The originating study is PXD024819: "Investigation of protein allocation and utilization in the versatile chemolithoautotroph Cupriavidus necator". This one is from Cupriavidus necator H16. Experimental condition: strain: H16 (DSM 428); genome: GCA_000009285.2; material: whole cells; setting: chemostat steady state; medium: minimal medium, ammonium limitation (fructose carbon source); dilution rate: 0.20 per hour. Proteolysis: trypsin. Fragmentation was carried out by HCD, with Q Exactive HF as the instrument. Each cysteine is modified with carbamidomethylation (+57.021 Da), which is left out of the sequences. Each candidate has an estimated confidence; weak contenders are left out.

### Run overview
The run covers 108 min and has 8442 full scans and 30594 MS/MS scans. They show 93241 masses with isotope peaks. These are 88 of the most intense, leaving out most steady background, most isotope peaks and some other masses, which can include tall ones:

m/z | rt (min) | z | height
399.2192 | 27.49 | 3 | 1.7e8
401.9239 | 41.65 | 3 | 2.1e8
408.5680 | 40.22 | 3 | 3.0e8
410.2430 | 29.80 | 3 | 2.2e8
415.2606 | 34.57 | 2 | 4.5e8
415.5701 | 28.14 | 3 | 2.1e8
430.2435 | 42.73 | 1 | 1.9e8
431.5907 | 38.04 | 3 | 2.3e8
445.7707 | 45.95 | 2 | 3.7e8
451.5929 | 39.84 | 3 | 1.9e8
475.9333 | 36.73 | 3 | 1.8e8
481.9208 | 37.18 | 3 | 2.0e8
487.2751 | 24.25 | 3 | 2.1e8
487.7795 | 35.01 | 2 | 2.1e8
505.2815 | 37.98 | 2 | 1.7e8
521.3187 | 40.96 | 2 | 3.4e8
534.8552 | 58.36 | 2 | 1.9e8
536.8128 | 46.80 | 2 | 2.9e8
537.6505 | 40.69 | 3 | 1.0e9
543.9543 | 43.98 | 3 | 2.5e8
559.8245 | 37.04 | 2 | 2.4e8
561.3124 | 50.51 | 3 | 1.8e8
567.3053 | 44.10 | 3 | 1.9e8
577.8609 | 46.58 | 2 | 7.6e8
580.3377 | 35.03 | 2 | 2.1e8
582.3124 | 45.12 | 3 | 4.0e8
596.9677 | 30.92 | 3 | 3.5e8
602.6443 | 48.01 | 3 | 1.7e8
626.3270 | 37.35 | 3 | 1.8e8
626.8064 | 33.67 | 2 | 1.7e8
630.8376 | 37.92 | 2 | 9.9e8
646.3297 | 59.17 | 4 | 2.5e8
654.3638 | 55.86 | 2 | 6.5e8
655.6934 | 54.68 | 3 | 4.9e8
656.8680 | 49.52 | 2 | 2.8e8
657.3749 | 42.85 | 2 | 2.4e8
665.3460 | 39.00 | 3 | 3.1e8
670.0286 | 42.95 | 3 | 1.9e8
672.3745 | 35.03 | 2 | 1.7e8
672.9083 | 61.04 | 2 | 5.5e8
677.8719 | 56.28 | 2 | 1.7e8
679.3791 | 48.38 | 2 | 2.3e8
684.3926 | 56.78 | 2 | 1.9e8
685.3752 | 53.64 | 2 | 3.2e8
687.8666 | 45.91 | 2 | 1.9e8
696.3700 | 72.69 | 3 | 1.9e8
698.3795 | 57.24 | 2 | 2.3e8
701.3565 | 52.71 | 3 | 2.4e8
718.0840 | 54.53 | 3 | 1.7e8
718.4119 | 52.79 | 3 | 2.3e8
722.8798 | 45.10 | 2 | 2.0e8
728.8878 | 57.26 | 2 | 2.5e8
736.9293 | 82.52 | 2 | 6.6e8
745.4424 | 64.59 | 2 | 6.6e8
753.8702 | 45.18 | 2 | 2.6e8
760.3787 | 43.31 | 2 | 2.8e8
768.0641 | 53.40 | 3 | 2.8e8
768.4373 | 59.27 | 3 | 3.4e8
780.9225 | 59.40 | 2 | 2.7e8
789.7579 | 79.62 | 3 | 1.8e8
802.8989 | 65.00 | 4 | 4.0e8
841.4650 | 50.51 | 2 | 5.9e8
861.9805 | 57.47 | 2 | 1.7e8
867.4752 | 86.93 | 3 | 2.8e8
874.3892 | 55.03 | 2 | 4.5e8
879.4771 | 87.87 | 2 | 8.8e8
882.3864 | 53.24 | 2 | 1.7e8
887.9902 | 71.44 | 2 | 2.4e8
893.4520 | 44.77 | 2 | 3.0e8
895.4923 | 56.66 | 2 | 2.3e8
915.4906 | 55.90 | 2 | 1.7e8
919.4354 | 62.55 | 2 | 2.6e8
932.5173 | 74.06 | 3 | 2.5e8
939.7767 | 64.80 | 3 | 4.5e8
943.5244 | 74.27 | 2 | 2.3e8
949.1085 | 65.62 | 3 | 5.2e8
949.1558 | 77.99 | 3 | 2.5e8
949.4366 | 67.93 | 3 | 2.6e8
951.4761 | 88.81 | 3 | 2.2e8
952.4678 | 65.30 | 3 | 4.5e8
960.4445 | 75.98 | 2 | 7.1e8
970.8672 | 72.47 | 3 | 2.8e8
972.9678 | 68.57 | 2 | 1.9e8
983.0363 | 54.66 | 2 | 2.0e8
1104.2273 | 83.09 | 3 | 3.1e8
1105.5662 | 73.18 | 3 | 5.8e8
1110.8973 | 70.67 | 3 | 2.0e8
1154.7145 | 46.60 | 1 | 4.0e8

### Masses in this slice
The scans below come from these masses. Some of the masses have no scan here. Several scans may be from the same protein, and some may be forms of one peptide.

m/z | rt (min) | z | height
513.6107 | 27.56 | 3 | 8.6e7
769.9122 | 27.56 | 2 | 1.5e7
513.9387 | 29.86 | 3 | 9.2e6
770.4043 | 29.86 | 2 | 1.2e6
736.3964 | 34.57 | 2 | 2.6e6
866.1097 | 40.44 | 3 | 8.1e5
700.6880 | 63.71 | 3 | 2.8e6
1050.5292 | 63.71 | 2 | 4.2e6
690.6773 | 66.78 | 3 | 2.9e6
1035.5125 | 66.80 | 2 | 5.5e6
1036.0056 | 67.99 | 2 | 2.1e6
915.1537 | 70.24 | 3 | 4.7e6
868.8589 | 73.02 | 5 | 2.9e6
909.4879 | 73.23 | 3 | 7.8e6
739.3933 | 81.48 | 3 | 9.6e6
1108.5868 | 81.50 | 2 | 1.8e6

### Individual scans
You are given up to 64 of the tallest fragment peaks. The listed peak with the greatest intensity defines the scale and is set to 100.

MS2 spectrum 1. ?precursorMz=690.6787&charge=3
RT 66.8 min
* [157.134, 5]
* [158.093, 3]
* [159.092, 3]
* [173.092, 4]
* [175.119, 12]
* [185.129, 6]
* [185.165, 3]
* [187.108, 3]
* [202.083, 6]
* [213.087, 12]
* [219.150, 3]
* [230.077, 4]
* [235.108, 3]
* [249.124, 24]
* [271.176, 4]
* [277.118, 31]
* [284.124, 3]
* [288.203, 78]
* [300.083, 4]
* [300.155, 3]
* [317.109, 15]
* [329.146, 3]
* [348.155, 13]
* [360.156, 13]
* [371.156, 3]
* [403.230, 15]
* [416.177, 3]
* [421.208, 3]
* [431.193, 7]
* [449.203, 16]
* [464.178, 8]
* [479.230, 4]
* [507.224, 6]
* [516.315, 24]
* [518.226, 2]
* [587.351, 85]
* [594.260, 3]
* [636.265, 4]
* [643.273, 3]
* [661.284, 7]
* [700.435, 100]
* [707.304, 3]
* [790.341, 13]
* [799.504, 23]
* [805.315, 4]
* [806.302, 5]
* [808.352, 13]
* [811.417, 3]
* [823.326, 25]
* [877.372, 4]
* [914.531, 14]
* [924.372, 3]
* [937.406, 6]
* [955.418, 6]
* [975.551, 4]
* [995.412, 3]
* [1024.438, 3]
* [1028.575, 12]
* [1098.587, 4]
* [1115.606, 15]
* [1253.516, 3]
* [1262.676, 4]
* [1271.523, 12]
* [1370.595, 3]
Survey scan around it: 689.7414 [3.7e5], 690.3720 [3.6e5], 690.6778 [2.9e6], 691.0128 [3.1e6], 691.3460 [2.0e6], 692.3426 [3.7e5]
Peaks accounted for: 175.119 y(1) | 288.203 y(2) | 403.230 y(3) | 516.315 y(4) | 587.351 y(5) | 700.435 y(6) | 799.504 y(7) | 914.531 y(8) | 1028.575 y(9) | 1115.606 y(10) | 1262.676 y(11) | 811.417 y(14)++ | 277.118 b(2) | 348.155 b(3) | 449.203 b(4) | 661.284 b(6) | 808.352 b(7) | 955.418 b(8) | 1271.523 b(11) | 1370.595 b(12) | 158.093 y(1)-NH3 | 271.176 y(2)-NH3 | 1098.587 y(10)-NH3 | 431.193 b(4)-H2O | 643.273 b(6)-H2O | 790.341 b(7)-H2O | 937.406 b(8)-H2O | 1024.438 b(9)-H2O | 1253.516 b(11)-H2O | 249.124 a(2) | 421.208 a(4) | 157.134 internal-IA-CO | 173.092 internal-AT | 185.129 internal-IA | 202.083 internal-SN | 213.087 internal-PD | 230.077 internal-ND | 235.108 internal-FS | 300.155 internal-ALD | 317.109 internal-SND | 329.146 internal-NDV | 360.156 internal-PDF | 416.177 internal-SNDV | 464.178 internal-FSND | 507.224 internal-PDFF | 594.260 internal-PDFFS
Best match: FEATPDFFSNDVIALDLR
Posterior probability: 99%
Runners-up: nothing close

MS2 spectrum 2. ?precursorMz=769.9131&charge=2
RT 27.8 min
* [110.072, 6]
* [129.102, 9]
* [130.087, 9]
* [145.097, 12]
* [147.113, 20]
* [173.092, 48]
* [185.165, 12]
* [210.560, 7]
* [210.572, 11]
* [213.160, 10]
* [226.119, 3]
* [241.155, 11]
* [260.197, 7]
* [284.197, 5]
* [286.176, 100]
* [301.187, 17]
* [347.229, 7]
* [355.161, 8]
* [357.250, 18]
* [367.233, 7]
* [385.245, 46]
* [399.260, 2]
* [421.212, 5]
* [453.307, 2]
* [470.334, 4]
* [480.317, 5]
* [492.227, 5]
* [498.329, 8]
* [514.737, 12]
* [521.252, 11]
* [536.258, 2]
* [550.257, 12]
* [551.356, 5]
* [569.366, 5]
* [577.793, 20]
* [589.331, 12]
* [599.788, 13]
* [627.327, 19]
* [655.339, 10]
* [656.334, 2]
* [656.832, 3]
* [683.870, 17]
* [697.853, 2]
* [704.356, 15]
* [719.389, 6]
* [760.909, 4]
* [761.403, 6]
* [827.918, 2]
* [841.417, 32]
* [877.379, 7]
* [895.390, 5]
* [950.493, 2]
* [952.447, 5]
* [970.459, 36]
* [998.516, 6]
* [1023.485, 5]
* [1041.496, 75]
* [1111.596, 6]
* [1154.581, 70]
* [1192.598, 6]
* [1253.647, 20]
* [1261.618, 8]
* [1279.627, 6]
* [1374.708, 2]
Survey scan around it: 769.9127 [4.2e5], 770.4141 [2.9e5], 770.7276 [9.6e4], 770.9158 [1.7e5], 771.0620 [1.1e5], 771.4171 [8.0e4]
Peaks accounted for: 147.113 y(1) | 260.197 y(2) | 347.229 y(3) | 589.331 y(5) | 704.356 y(6) | 841.417 y(7) | 421.212 y(7)++ | 970.459 y(8) | 1041.496 y(9) | 521.252 y(9)++ | 1154.581 y(10) | 577.793 y(10)++ | 1253.647 y(11) | 627.327 y(11)++ | 683.870 y(12)++ | 719.389 y(13)++ | 173.092 b(2) | 286.176 b(3) | 385.245 b(4) | 498.329 b(5) | 569.366 b(6) | 950.493 b(9) | 1192.598 b(11) | 1279.627 b(12) | 129.102 y(1)-H2O | 130.087 y(1)-NH3 | 952.447 y(8)-H2O | 1023.485 y(9)-H2O | 367.233 b(4)-H2O | 480.317 b(5)-H2O | 551.356 b(6)-H2O | 1261.618 b(12)-H2O | 1374.708 b(13)-H2O | 145.097 a(2) | 357.250 a(4) | 470.334 a(5) | 760.909 precursor-H2O++ | 761.403 precursor-NH3++ | 185.165 internal-LV-CO | 213.160 internal-LV | 284.197 internal-ALV | 110.072 H immonium
Best match: TALVIAEHDNQSIK
Posterior probability: 99%
Runners-up: nothing close

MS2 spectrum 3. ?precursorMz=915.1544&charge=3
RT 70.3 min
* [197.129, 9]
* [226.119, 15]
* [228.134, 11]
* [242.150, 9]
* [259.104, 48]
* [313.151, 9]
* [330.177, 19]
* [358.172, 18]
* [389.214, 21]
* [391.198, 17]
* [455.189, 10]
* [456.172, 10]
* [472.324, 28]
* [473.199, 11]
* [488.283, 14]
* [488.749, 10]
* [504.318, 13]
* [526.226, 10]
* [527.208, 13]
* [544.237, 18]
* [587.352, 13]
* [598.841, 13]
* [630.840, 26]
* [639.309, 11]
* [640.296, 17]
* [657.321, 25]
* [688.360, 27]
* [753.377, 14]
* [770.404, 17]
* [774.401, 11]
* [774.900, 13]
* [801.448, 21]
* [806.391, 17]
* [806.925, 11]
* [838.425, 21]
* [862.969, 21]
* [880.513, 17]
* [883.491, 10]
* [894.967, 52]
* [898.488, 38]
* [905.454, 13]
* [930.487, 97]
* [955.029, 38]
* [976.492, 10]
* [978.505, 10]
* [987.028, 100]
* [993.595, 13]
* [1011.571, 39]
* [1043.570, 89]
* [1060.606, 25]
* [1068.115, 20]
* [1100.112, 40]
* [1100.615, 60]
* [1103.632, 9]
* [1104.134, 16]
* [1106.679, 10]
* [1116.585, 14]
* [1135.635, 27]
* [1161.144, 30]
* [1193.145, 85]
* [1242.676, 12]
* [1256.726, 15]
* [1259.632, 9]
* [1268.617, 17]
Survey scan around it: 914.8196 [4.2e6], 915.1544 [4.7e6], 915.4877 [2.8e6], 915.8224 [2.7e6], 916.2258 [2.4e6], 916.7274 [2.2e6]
Peaks accounted for: 472.324 y(4) | 587.352 y(5) | 630.840 y(11)++ | 688.360 y(12)++ | 774.401 y(14)++ | 838.425 y(15)++ | 894.967 y(16)++ | 930.487 y(17)++ | 987.028 y(18)++ | 1043.570 y(19)++ | 1100.112 y(20)++ | 1135.635 y(21)++ | 1193.145 y(22)++ | 1242.676 y(23)++ | 259.104 b(3) | 358.172 b(4) | 473.199 b(5) | 544.237 b(6) | 657.321 b(7) | 770.404 b(8) | 883.491 b(9) | 598.841 y(11)-CH4SO++ | 862.969 y(16)-CH4SO++ | 898.488 y(17)-CH4SO++ | 955.029 y(18)-CH4SO++ | 1011.571 y(19)-CH4SO++ | 1068.115 y(20)-CH4SO++ | 1103.632 y(21)-CH4SO++ | 1161.144 y(22)-CH4SO++ | 455.189 b(5)-H2O | 456.172 b(5)-NH3 | 526.226 b(6)-H2O | 527.208 b(6)-NH3 | 639.309 b(7)-H2O | 640.296 b(7)-NH3 | 753.377 b(8)-NH3 | 330.177 a(4) | 242.150 internal-LQ | 774.900 y(14)++ M+1 | 1100.615 y(20)++ M+1 | 1104.134 y(21)-CH4SO++ M+1
Best match: SGNVDALLLALQTADM(+15.99)AALRDDLLAR selected as M+1
Posterior probability: 99%
Runners-up: nothing close

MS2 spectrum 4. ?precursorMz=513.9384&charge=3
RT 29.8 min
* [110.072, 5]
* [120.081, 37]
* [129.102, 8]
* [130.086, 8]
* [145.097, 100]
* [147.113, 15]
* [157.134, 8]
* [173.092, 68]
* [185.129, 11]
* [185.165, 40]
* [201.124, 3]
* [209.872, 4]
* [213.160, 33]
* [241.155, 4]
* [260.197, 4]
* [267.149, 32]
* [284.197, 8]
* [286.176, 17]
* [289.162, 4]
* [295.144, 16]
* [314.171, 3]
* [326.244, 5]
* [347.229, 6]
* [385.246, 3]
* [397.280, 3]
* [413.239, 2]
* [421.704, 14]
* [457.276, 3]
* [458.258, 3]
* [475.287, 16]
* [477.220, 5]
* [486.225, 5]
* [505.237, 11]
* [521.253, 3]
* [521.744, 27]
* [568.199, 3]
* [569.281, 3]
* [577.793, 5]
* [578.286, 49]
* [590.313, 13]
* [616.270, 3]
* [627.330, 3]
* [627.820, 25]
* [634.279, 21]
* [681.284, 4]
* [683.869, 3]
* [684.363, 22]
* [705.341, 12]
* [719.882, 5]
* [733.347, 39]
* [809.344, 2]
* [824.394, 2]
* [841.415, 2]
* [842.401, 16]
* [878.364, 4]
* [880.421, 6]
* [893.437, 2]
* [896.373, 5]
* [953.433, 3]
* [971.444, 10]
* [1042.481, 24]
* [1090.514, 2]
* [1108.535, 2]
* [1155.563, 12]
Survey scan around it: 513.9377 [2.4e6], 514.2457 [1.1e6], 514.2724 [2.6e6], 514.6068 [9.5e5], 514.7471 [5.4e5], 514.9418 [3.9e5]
Relative to scan 2, the neutral mass is about 0.98 Da heavier. Shared peaks include that scan's b(2), b(3), b(4), y(1), y(2) and y(3). Shifted by that mass, divided by the ion's charge: scan 2's y(5) to 590.313, y(6) to 705.341, y(7) to 842.401, y(7)++ to 421.704, y(8) to 971.444.
Peaks accounted for: 147.113 y(1) | 260.197 y(2) | 347.229 y(3) | 475.287 y(4) | 590.313 y(5) | 705.341 y(6) | 842.401 y(7) | 421.704 y(7)++ | 971.444 y(8) | 486.225 y(8)++ | 1042.481 y(9) | 521.744 y(9)++ | 1155.563 y(10) | 578.286 y(10)++ | 627.820 y(11)++ | 684.363 y(12)++ | 719.882 y(13)++ | 173.092 b(2) | 286.176 b(3) | 385.246 b(4) | 129.102 y(1)-H2O | 130.086 y(1)-NH3 | 457.276 y(4)-H2O | 458.258 y(4)-NH3 | 824.394 y(7)-H2O | 953.433 y(8)-H2O | 477.220 y(8)-H2O++ | 569.281 y(10)-H2O++ | 145.097 a(2) | 157.134 internal-AL-CO | 185.129 internal-AL | 185.165 internal-LV-CO | 201.124 internal-SI | 213.160 internal-LV | 284.197 internal-ALV | 314.171 internal-IAE | 326.244 internal-LVI | 397.280 internal-ALVI | 413.239 internal-VIAE | 110.072 H immonium
Best match: TALVIAEHDN(+0.98)QSIK
Posterior probability: 99%
Runners-up: nothing close

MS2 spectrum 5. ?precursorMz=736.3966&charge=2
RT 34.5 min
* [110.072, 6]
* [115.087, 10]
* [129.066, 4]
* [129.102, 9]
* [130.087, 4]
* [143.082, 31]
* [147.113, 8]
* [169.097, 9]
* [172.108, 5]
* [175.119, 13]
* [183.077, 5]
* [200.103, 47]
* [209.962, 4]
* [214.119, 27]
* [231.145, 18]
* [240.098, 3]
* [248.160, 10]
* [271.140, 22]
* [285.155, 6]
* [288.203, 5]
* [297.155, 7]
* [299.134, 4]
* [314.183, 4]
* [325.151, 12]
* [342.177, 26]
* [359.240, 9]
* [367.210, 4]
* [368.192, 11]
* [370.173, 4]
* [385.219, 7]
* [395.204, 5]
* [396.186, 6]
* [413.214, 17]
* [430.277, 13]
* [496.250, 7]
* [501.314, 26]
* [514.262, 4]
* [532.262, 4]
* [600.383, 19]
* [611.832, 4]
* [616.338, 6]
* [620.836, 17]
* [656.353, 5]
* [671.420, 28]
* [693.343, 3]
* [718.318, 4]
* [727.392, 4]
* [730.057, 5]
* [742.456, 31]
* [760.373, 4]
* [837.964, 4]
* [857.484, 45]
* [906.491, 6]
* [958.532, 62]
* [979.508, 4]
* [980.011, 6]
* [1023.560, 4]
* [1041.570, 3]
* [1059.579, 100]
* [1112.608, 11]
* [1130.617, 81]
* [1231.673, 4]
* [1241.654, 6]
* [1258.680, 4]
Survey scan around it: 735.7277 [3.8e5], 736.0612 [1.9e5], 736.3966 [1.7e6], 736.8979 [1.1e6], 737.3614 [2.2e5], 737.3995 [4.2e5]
Peaks accounted for: 175.119 y(1) | 288.203 y(2) | 359.240 y(3) | 430.277 y(4) | 501.314 y(5) | 600.383 y(6) | 671.420 y(7) | 742.456 y(8) | 857.484 y(9) | 958.532 y(10) | 1059.579 y(11) | 1130.617 y(12) | 1258.680 y(13) | 143.082 b(2) | 214.119 b(3) | 342.177 b(4) | 413.214 b(5) | 514.262 b(6) | 1041.570 y(11)-H2O | 1112.608 y(12)-H2O | 1241.654 y(13)-NH3 | 620.836 y(13)-H2O++ | 656.353 y(14)-H2O++ | 325.151 b(4)-NH3 | 395.204 b(5)-H2O | 396.186 b(5)-NH3 | 496.250 b(6)-H2O | 115.087 a(2) | 314.183 a(4) | 385.219 a(5) | 727.392 precursor-H2O++ | 172.108 internal-AQ-CO | 200.103 internal-AQ | 271.140 internal-AAQ
Best match: AAAQATTDAAVAAAIR
Posterior probability: 99%
Runners-up: nothing close

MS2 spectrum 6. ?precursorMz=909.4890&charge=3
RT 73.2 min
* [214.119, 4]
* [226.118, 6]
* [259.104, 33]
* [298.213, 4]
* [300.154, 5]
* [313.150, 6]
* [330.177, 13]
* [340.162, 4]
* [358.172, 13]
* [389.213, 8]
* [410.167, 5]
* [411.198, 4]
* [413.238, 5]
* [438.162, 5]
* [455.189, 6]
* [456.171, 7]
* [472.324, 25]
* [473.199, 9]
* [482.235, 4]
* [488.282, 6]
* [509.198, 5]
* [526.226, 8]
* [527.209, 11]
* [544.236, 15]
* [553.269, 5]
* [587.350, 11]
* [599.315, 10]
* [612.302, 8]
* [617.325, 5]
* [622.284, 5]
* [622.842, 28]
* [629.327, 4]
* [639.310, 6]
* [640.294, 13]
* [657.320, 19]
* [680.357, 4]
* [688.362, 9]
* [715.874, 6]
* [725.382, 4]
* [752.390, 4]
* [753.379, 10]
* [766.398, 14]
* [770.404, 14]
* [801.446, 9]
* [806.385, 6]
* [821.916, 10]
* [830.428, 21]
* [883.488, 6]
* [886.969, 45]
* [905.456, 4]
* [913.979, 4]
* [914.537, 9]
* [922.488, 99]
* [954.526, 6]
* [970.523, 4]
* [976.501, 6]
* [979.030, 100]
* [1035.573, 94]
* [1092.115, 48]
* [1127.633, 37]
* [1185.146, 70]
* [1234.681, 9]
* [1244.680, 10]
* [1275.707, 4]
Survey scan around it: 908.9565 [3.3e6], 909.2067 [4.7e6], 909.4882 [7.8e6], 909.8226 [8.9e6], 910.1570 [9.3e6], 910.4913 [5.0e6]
Peaks accounted for: 472.324 y(4) | 587.350 y(5) | 1244.680 y(11) | 622.842 y(11)++ | 680.357 y(12)++ | 715.874 y(13)++ | 766.398 y(14)++ | 830.428 y(15)++ | 886.969 y(16)++ | 922.488 y(17)++ | 979.030 y(18)++ | 1035.573 y(19)++ | 1092.115 y(20)++ | 1127.633 y(21)++ | 1185.146 y(22)++ | 1234.681 y(23)++ | 259.104 b(3) | 358.172 b(4) | 473.199 b(5) | 544.236 b(6) | 657.320 b(7) | 770.404 b(8) | 883.488 b(9) | 954.526 b(10) | 821.916 y(15)-NH3++ | 913.979 y(17)-NH3++ | 970.523 y(18)-NH3++ | 340.162 b(4)-H2O | 455.189 b(5)-H2O | 456.171 b(5)-NH3 | 526.226 b(6)-H2O | 527.209 b(6)-NH3 | 639.310 b(7)-H2O | 640.294 b(7)-NH3 | 752.390 b(8)-H2O | 753.379 b(8)-NH3 | 330.177 a(4) | 629.327 a(7) | 214.119 internal-NV | 298.213 internal-ALL | 300.154 internal-DAL | 413.238 internal-DALL
Best match: SGNVDALLLALQTADMAALRDDLLAR
Posterior probability: 99%
Runners-up: nothing close
Probable co-eluting peptide: FGVSAAAMAVAAAPGAGGAAAAEEQTEFNVILAEVGANK (4+), giving 389.213 y(4) | 488.282 y(5) | 617.325 y(6) | 688.362 y(7) | 801.446 y(8) | 806.385 b(9) | 905.456 b(10)

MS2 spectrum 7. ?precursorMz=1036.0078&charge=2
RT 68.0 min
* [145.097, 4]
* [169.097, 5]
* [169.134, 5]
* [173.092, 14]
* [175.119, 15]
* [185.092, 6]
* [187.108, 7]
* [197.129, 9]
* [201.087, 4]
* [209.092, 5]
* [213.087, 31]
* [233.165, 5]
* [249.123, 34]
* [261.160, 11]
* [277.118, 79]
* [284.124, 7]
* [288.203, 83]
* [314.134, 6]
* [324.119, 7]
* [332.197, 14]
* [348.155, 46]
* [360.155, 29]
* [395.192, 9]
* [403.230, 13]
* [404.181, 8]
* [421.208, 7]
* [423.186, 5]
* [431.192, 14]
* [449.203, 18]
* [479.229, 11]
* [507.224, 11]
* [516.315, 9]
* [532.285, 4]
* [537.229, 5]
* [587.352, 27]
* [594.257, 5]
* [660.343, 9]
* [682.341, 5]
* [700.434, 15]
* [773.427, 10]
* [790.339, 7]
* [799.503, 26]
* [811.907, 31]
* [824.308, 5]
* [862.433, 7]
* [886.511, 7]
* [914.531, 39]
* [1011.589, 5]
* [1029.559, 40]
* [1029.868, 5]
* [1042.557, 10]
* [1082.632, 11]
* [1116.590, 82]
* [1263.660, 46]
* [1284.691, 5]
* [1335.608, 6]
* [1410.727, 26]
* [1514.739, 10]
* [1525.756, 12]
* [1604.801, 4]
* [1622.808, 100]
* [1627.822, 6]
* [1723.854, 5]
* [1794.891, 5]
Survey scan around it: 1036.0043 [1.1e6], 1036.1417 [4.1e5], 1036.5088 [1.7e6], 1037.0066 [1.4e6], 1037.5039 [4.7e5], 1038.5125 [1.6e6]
Against scan 1, this peptide measures about 0.99 Da heavier. Recurring here: that scan's y(1), y(2), y(3), y(4), y(5), y(6), y(7) and y(8). Moved by the same mass, divided by the ion's charge: scan 1's y(9) to 1029.559, y(10) to 1116.590, y(11) to 1263.660, y(14)++ to 811.907.
Peaks accounted for: 175.119 y(1) | 288.203 y(2) | 403.230 y(3) | 516.315 y(4) | 587.352 y(5) | 700.434 y(6) | 799.503 y(7) | 914.531 y(8) | 1029.559 y(9) | 1116.590 y(10) | 1263.660 y(11) | 1410.727 y(12) | 1525.756 y(13) | 1622.808 y(14) | 811.907 y(14)++ | 1723.854 y(15) | 862.433 y(15)++ | 1794.891 y(16) | 277.118 b(2) | 348.155 b(3) | 449.203 b(4) | 1604.801 y(14)-H2O | 431.192 b(4)-H2O | 790.339 b(7)-H2O | 249.123 a(2) | 421.208 a(4) | 145.097 internal-AT-CO | 173.092 internal-AT | 185.092 internal-PD-CO | 201.087 internal-EA | 213.087 internal-PD | 314.134 internal-TPD | 360.155 internal-PDF | 507.224 internal-PDFF | 594.257 internal-PDFFS
Best match: FEATPDFFSN(+0.98)DVIALDLR
Posterior probability: 99%
Runners-up: nothing close

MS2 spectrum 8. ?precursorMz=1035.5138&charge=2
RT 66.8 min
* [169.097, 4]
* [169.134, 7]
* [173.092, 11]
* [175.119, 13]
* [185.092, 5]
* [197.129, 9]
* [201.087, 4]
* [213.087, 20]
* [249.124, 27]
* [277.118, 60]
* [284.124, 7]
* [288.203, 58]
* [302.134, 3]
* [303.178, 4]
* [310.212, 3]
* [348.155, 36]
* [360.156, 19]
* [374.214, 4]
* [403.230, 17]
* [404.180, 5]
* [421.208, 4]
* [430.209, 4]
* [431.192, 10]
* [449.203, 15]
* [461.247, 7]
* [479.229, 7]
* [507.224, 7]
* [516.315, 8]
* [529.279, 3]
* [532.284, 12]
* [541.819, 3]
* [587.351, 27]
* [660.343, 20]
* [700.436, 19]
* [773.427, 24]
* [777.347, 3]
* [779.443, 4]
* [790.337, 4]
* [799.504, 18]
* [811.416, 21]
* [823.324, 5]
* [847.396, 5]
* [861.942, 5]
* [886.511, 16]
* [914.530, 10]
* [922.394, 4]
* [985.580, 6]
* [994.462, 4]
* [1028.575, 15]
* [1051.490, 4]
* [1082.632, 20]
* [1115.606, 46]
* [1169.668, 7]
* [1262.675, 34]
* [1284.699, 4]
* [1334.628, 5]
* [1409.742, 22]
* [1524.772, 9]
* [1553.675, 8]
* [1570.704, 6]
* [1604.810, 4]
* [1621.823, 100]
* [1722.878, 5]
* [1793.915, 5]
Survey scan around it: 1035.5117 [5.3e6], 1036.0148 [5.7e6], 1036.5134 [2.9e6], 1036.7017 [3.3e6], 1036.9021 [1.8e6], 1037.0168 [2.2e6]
The same neutral mass as scan 1, in a different charge state and at about the same time. Shared peaks include scan 1's y(5), y(6), y(7), y(8), y(9), y(10), y(11) and y(14)++.
Peaks accounted for: 175.119 y(1) | 288.203 y(2) | 403.230 y(3) | 516.315 y(4) | 587.351 y(5) | 700.436 y(6) | 799.504 y(7) | 914.530 y(8) | 1028.575 y(9) | 1115.606 y(10) | 1262.675 y(11) | 1409.742 y(12) | 1524.772 y(13) | 1621.823 y(14) | 811.416 y(14)++ | 1722.878 y(15) | 861.942 y(15)++ | 1793.915 y(16) | 277.118 b(2) | 348.155 b(3) | 449.203 b(4) | 1604.810 y(14)-NH3 | 431.192 b(4)-H2O | 790.337 b(7)-H2O | 249.124 a(2) | 421.208 a(4) | 173.092 internal-AT | 185.092 internal-PD-CO | 201.087 internal-EA | 213.087 internal-PD | 284.124 internal-EAT-H2O | 302.134 internal-EAT | 360.156 internal-PDF | 507.224 internal-PDFF
Best match: FEATPDFFSNDVIALDLR
Posterior probability: 99%
Runners-up: nothing close

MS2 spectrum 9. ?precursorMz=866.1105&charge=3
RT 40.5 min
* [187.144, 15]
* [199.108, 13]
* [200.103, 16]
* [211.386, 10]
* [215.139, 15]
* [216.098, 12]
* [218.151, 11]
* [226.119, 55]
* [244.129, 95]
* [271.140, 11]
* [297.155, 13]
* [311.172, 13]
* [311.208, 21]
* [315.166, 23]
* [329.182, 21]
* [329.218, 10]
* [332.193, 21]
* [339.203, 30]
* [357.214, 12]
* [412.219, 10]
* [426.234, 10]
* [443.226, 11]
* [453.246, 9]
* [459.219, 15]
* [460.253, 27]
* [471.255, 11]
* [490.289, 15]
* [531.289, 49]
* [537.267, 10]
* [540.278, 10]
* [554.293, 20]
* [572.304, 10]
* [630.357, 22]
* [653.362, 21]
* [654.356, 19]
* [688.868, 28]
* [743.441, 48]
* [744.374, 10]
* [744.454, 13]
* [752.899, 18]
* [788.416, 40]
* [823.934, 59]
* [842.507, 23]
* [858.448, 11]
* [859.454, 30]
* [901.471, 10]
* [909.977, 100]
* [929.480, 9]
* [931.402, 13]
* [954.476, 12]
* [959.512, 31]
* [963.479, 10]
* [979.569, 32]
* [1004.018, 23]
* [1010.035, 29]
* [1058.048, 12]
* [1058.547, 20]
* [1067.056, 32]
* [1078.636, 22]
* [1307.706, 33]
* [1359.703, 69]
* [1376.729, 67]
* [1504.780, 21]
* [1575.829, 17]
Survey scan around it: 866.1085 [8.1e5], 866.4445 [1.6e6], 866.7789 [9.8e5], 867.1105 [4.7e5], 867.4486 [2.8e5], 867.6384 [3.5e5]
Peaks accounted for: 218.151 y(2) | 332.193 y(3) | 460.253 y(5) | 531.289 y(6) | 630.357 y(7) | 743.441 y(8) | 842.507 y(9) | 979.569 y(10) | 490.289 y(10)++ | 1078.636 y(11) | 1307.706 y(14) | 654.356 y(14)++ | 788.416 b(8) | 859.454 b(9) | 315.166 y(3)-NH3 | 443.226 y(5)-NH3 | 200.103 internal-AGA | 226.119 internal-TAA-H2O | 244.129 internal-TAA | 271.140 internal-AAQ | 311.172 internal-TLN-H2O | 329.182 internal-TLN
Best match: ASTLNTVTAAAQCGGDVHVLVAGANAK
Posterior probability: 90%
Runners-up: nothing close

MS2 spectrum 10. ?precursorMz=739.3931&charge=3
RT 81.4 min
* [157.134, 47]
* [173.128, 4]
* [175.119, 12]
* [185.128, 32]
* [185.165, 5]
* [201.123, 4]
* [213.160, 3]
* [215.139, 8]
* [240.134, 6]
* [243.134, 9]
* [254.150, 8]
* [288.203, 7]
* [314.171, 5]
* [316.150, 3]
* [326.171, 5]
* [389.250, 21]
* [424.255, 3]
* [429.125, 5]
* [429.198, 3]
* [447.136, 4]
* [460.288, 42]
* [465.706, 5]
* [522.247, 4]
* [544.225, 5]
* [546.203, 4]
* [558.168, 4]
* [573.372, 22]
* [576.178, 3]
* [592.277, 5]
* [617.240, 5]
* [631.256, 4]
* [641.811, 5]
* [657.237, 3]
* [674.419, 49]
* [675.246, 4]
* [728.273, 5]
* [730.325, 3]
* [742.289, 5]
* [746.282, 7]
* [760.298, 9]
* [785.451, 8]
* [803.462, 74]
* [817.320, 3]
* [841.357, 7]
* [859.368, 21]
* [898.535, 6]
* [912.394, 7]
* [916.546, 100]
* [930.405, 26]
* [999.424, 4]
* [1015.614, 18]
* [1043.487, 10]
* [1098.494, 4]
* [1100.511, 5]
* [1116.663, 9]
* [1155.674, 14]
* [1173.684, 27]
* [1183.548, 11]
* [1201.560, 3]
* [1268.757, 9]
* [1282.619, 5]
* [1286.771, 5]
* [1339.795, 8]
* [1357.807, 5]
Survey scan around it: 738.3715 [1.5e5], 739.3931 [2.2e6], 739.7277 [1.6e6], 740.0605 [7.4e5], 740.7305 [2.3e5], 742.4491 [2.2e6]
Peaks accounted for: 175.119 y(1) | 288.203 y(2) | 389.250 y(3) | 460.288 y(4) | 573.372 y(5) | 674.419 y(6) | 803.462 y(7) | 916.546 y(8) | 1015.614 y(9) | 1116.663 y(10) | 1173.684 y(11) | 1286.771 y(12) | 1357.807 y(13) | 185.128 b(2) | 314.171 b(3) | 429.198 b(4) | 544.225 b(5) | 631.256 b(6) | 760.298 b(7) | 859.368 b(8) | 930.405 b(9) | 1043.487 b(10) | 1100.511 b(11) | 1201.560 b(12) | 785.451 y(7)-H2O | 898.535 y(8)-H2O | 1155.674 y(11)-H2O | 1268.757 y(12)-H2O | 1339.795 y(13)-H2O | 742.289 b(7)-H2O | 841.357 b(8)-H2O | 912.394 b(9)-H2O | 1183.548 b(12)-H2O | 1282.619 b(13)-H2O | 157.134 a(2) | 173.128 internal-TV-CO | 185.165 internal-VI-CO | 201.123 internal-TV | 213.160 internal-VI | 215.139 internal-TL | 243.134 internal-LE | 316.150 internal-SEV | 447.136 internal-EDDS
Best match: ALEDDSEVALGTVIETLATLR
Posterior probability: 99%
Runners-up: nothing close

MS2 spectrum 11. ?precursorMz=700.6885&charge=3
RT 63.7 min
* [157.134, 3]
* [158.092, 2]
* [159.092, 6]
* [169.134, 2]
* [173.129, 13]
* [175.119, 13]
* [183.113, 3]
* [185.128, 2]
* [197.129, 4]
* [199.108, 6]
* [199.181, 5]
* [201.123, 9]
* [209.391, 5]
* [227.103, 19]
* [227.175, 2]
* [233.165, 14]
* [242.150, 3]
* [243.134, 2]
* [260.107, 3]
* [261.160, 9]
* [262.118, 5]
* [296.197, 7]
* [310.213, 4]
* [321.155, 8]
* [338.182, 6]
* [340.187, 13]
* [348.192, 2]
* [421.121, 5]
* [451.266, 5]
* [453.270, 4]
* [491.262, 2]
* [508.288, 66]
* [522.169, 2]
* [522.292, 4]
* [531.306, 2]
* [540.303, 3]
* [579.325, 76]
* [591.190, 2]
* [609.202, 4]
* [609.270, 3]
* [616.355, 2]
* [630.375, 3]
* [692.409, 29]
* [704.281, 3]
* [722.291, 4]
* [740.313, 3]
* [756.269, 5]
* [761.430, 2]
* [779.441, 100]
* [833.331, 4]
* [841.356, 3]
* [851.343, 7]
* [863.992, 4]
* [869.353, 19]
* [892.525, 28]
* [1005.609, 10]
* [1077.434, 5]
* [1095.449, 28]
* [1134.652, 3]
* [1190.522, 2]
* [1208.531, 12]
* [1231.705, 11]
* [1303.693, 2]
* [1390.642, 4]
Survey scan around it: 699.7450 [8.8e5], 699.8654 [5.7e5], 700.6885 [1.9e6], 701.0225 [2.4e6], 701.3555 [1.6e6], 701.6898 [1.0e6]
Peaks accounted for: 175.119 y(1) | 338.182 y(2) | 451.266 y(3) | 508.288 y(4) | 579.325 y(5) | 692.409 y(6) | 779.441 y(7) | 892.525 y(8) | 1005.609 y(9) | 1134.652 y(10) | 1231.705 y(11) | 616.355 y(11)++ | 261.160 b(2) | 348.192 b(3) | 609.270 b(5) | 740.313 b(6) | 869.353 b(7) | 1095.449 b(9) | 1208.531 b(10) | 158.092 y(1)-NH3 | 321.155 y(2)-NH3 | 491.262 y(4)-NH3 | 761.430 y(7)-H2O | 851.343 b(7)-H2O | 1077.434 b(9)-H2O | 1190.522 b(10)-H2O | 1390.642 b(12)-H2O | 233.165 a(2) | 841.356 a(7) | 157.134 internal-IA-CO | 173.129 internal-IS-CO | 183.113 internal-IS-H2O | 185.128 internal-IA | 199.108 internal-EP-CO | 199.181 internal-LI-CO | 201.123 internal-IS | 227.103 internal-EP | 227.175 internal-LI | 242.150 internal-IAG | 243.134 internal-EL | 340.187 internal-PEL | 421.121 internal-CME | 453.270 internal-PELI | 522.169 internal-TCME | 540.303 internal-PELIS
Best match: IFSTCMEPELISIAGIYR
Posterior probability: 99%
Runners-up: nothing close

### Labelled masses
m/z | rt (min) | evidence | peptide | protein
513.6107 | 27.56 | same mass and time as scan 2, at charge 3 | TALVIAEHDNQSIK | fixB
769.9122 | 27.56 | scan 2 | TALVIAEHDNQSIK | fixB
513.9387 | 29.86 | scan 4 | TALVIAEHDN(+0.98)QSIK | fixB
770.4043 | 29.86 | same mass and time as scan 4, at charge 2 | TALVIAEHDN(+0.98)QSIK | fixB
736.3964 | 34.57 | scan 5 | AAAQATTDAAVAAAIR | minC
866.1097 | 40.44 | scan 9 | ASTLNTVTAAAQCGGDVHVLVAGANAK | a variant or close relative of fixB
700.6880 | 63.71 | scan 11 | IFSTCMEPELISIAGIYR | minC
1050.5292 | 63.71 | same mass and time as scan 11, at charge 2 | IFSTCMEPELISIAGIYR | minC
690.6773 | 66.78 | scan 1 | FEATPDFFSNDVIALDLR | minC
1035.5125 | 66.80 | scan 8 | FEATPDFFSNDVIALDLR | minC
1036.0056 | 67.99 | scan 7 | FEATPDFFSN(+0.98)DVIALDLR | minC
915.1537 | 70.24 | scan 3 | SGNVDALLLALQTADM(+15.99)AALRDDLLAR selected as M+1 | minC
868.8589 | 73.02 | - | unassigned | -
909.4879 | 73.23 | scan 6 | SGNVDALLLALQTADMAALRDDLLAR | minC
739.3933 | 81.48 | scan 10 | ALEDDSEVALGTVIETLATLR | minC
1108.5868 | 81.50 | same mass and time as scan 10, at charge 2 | ALEDDSEVALGTVIETLATLR | minC

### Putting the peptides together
- Scans 1, 3, 5, 6, 7, 8, 10 and 11: 5 peptides of Probable septum site-determining protein MinC (minC, Q0KFI3). These scans cover residues 13-77, 143-158 and 221-238 of its 270 residues.
- Scans 2, 4 and 9: 2 peptides of Electron transfer flavoprotein subunit alpha (fixB, Q0KDF9) or of its close relatives.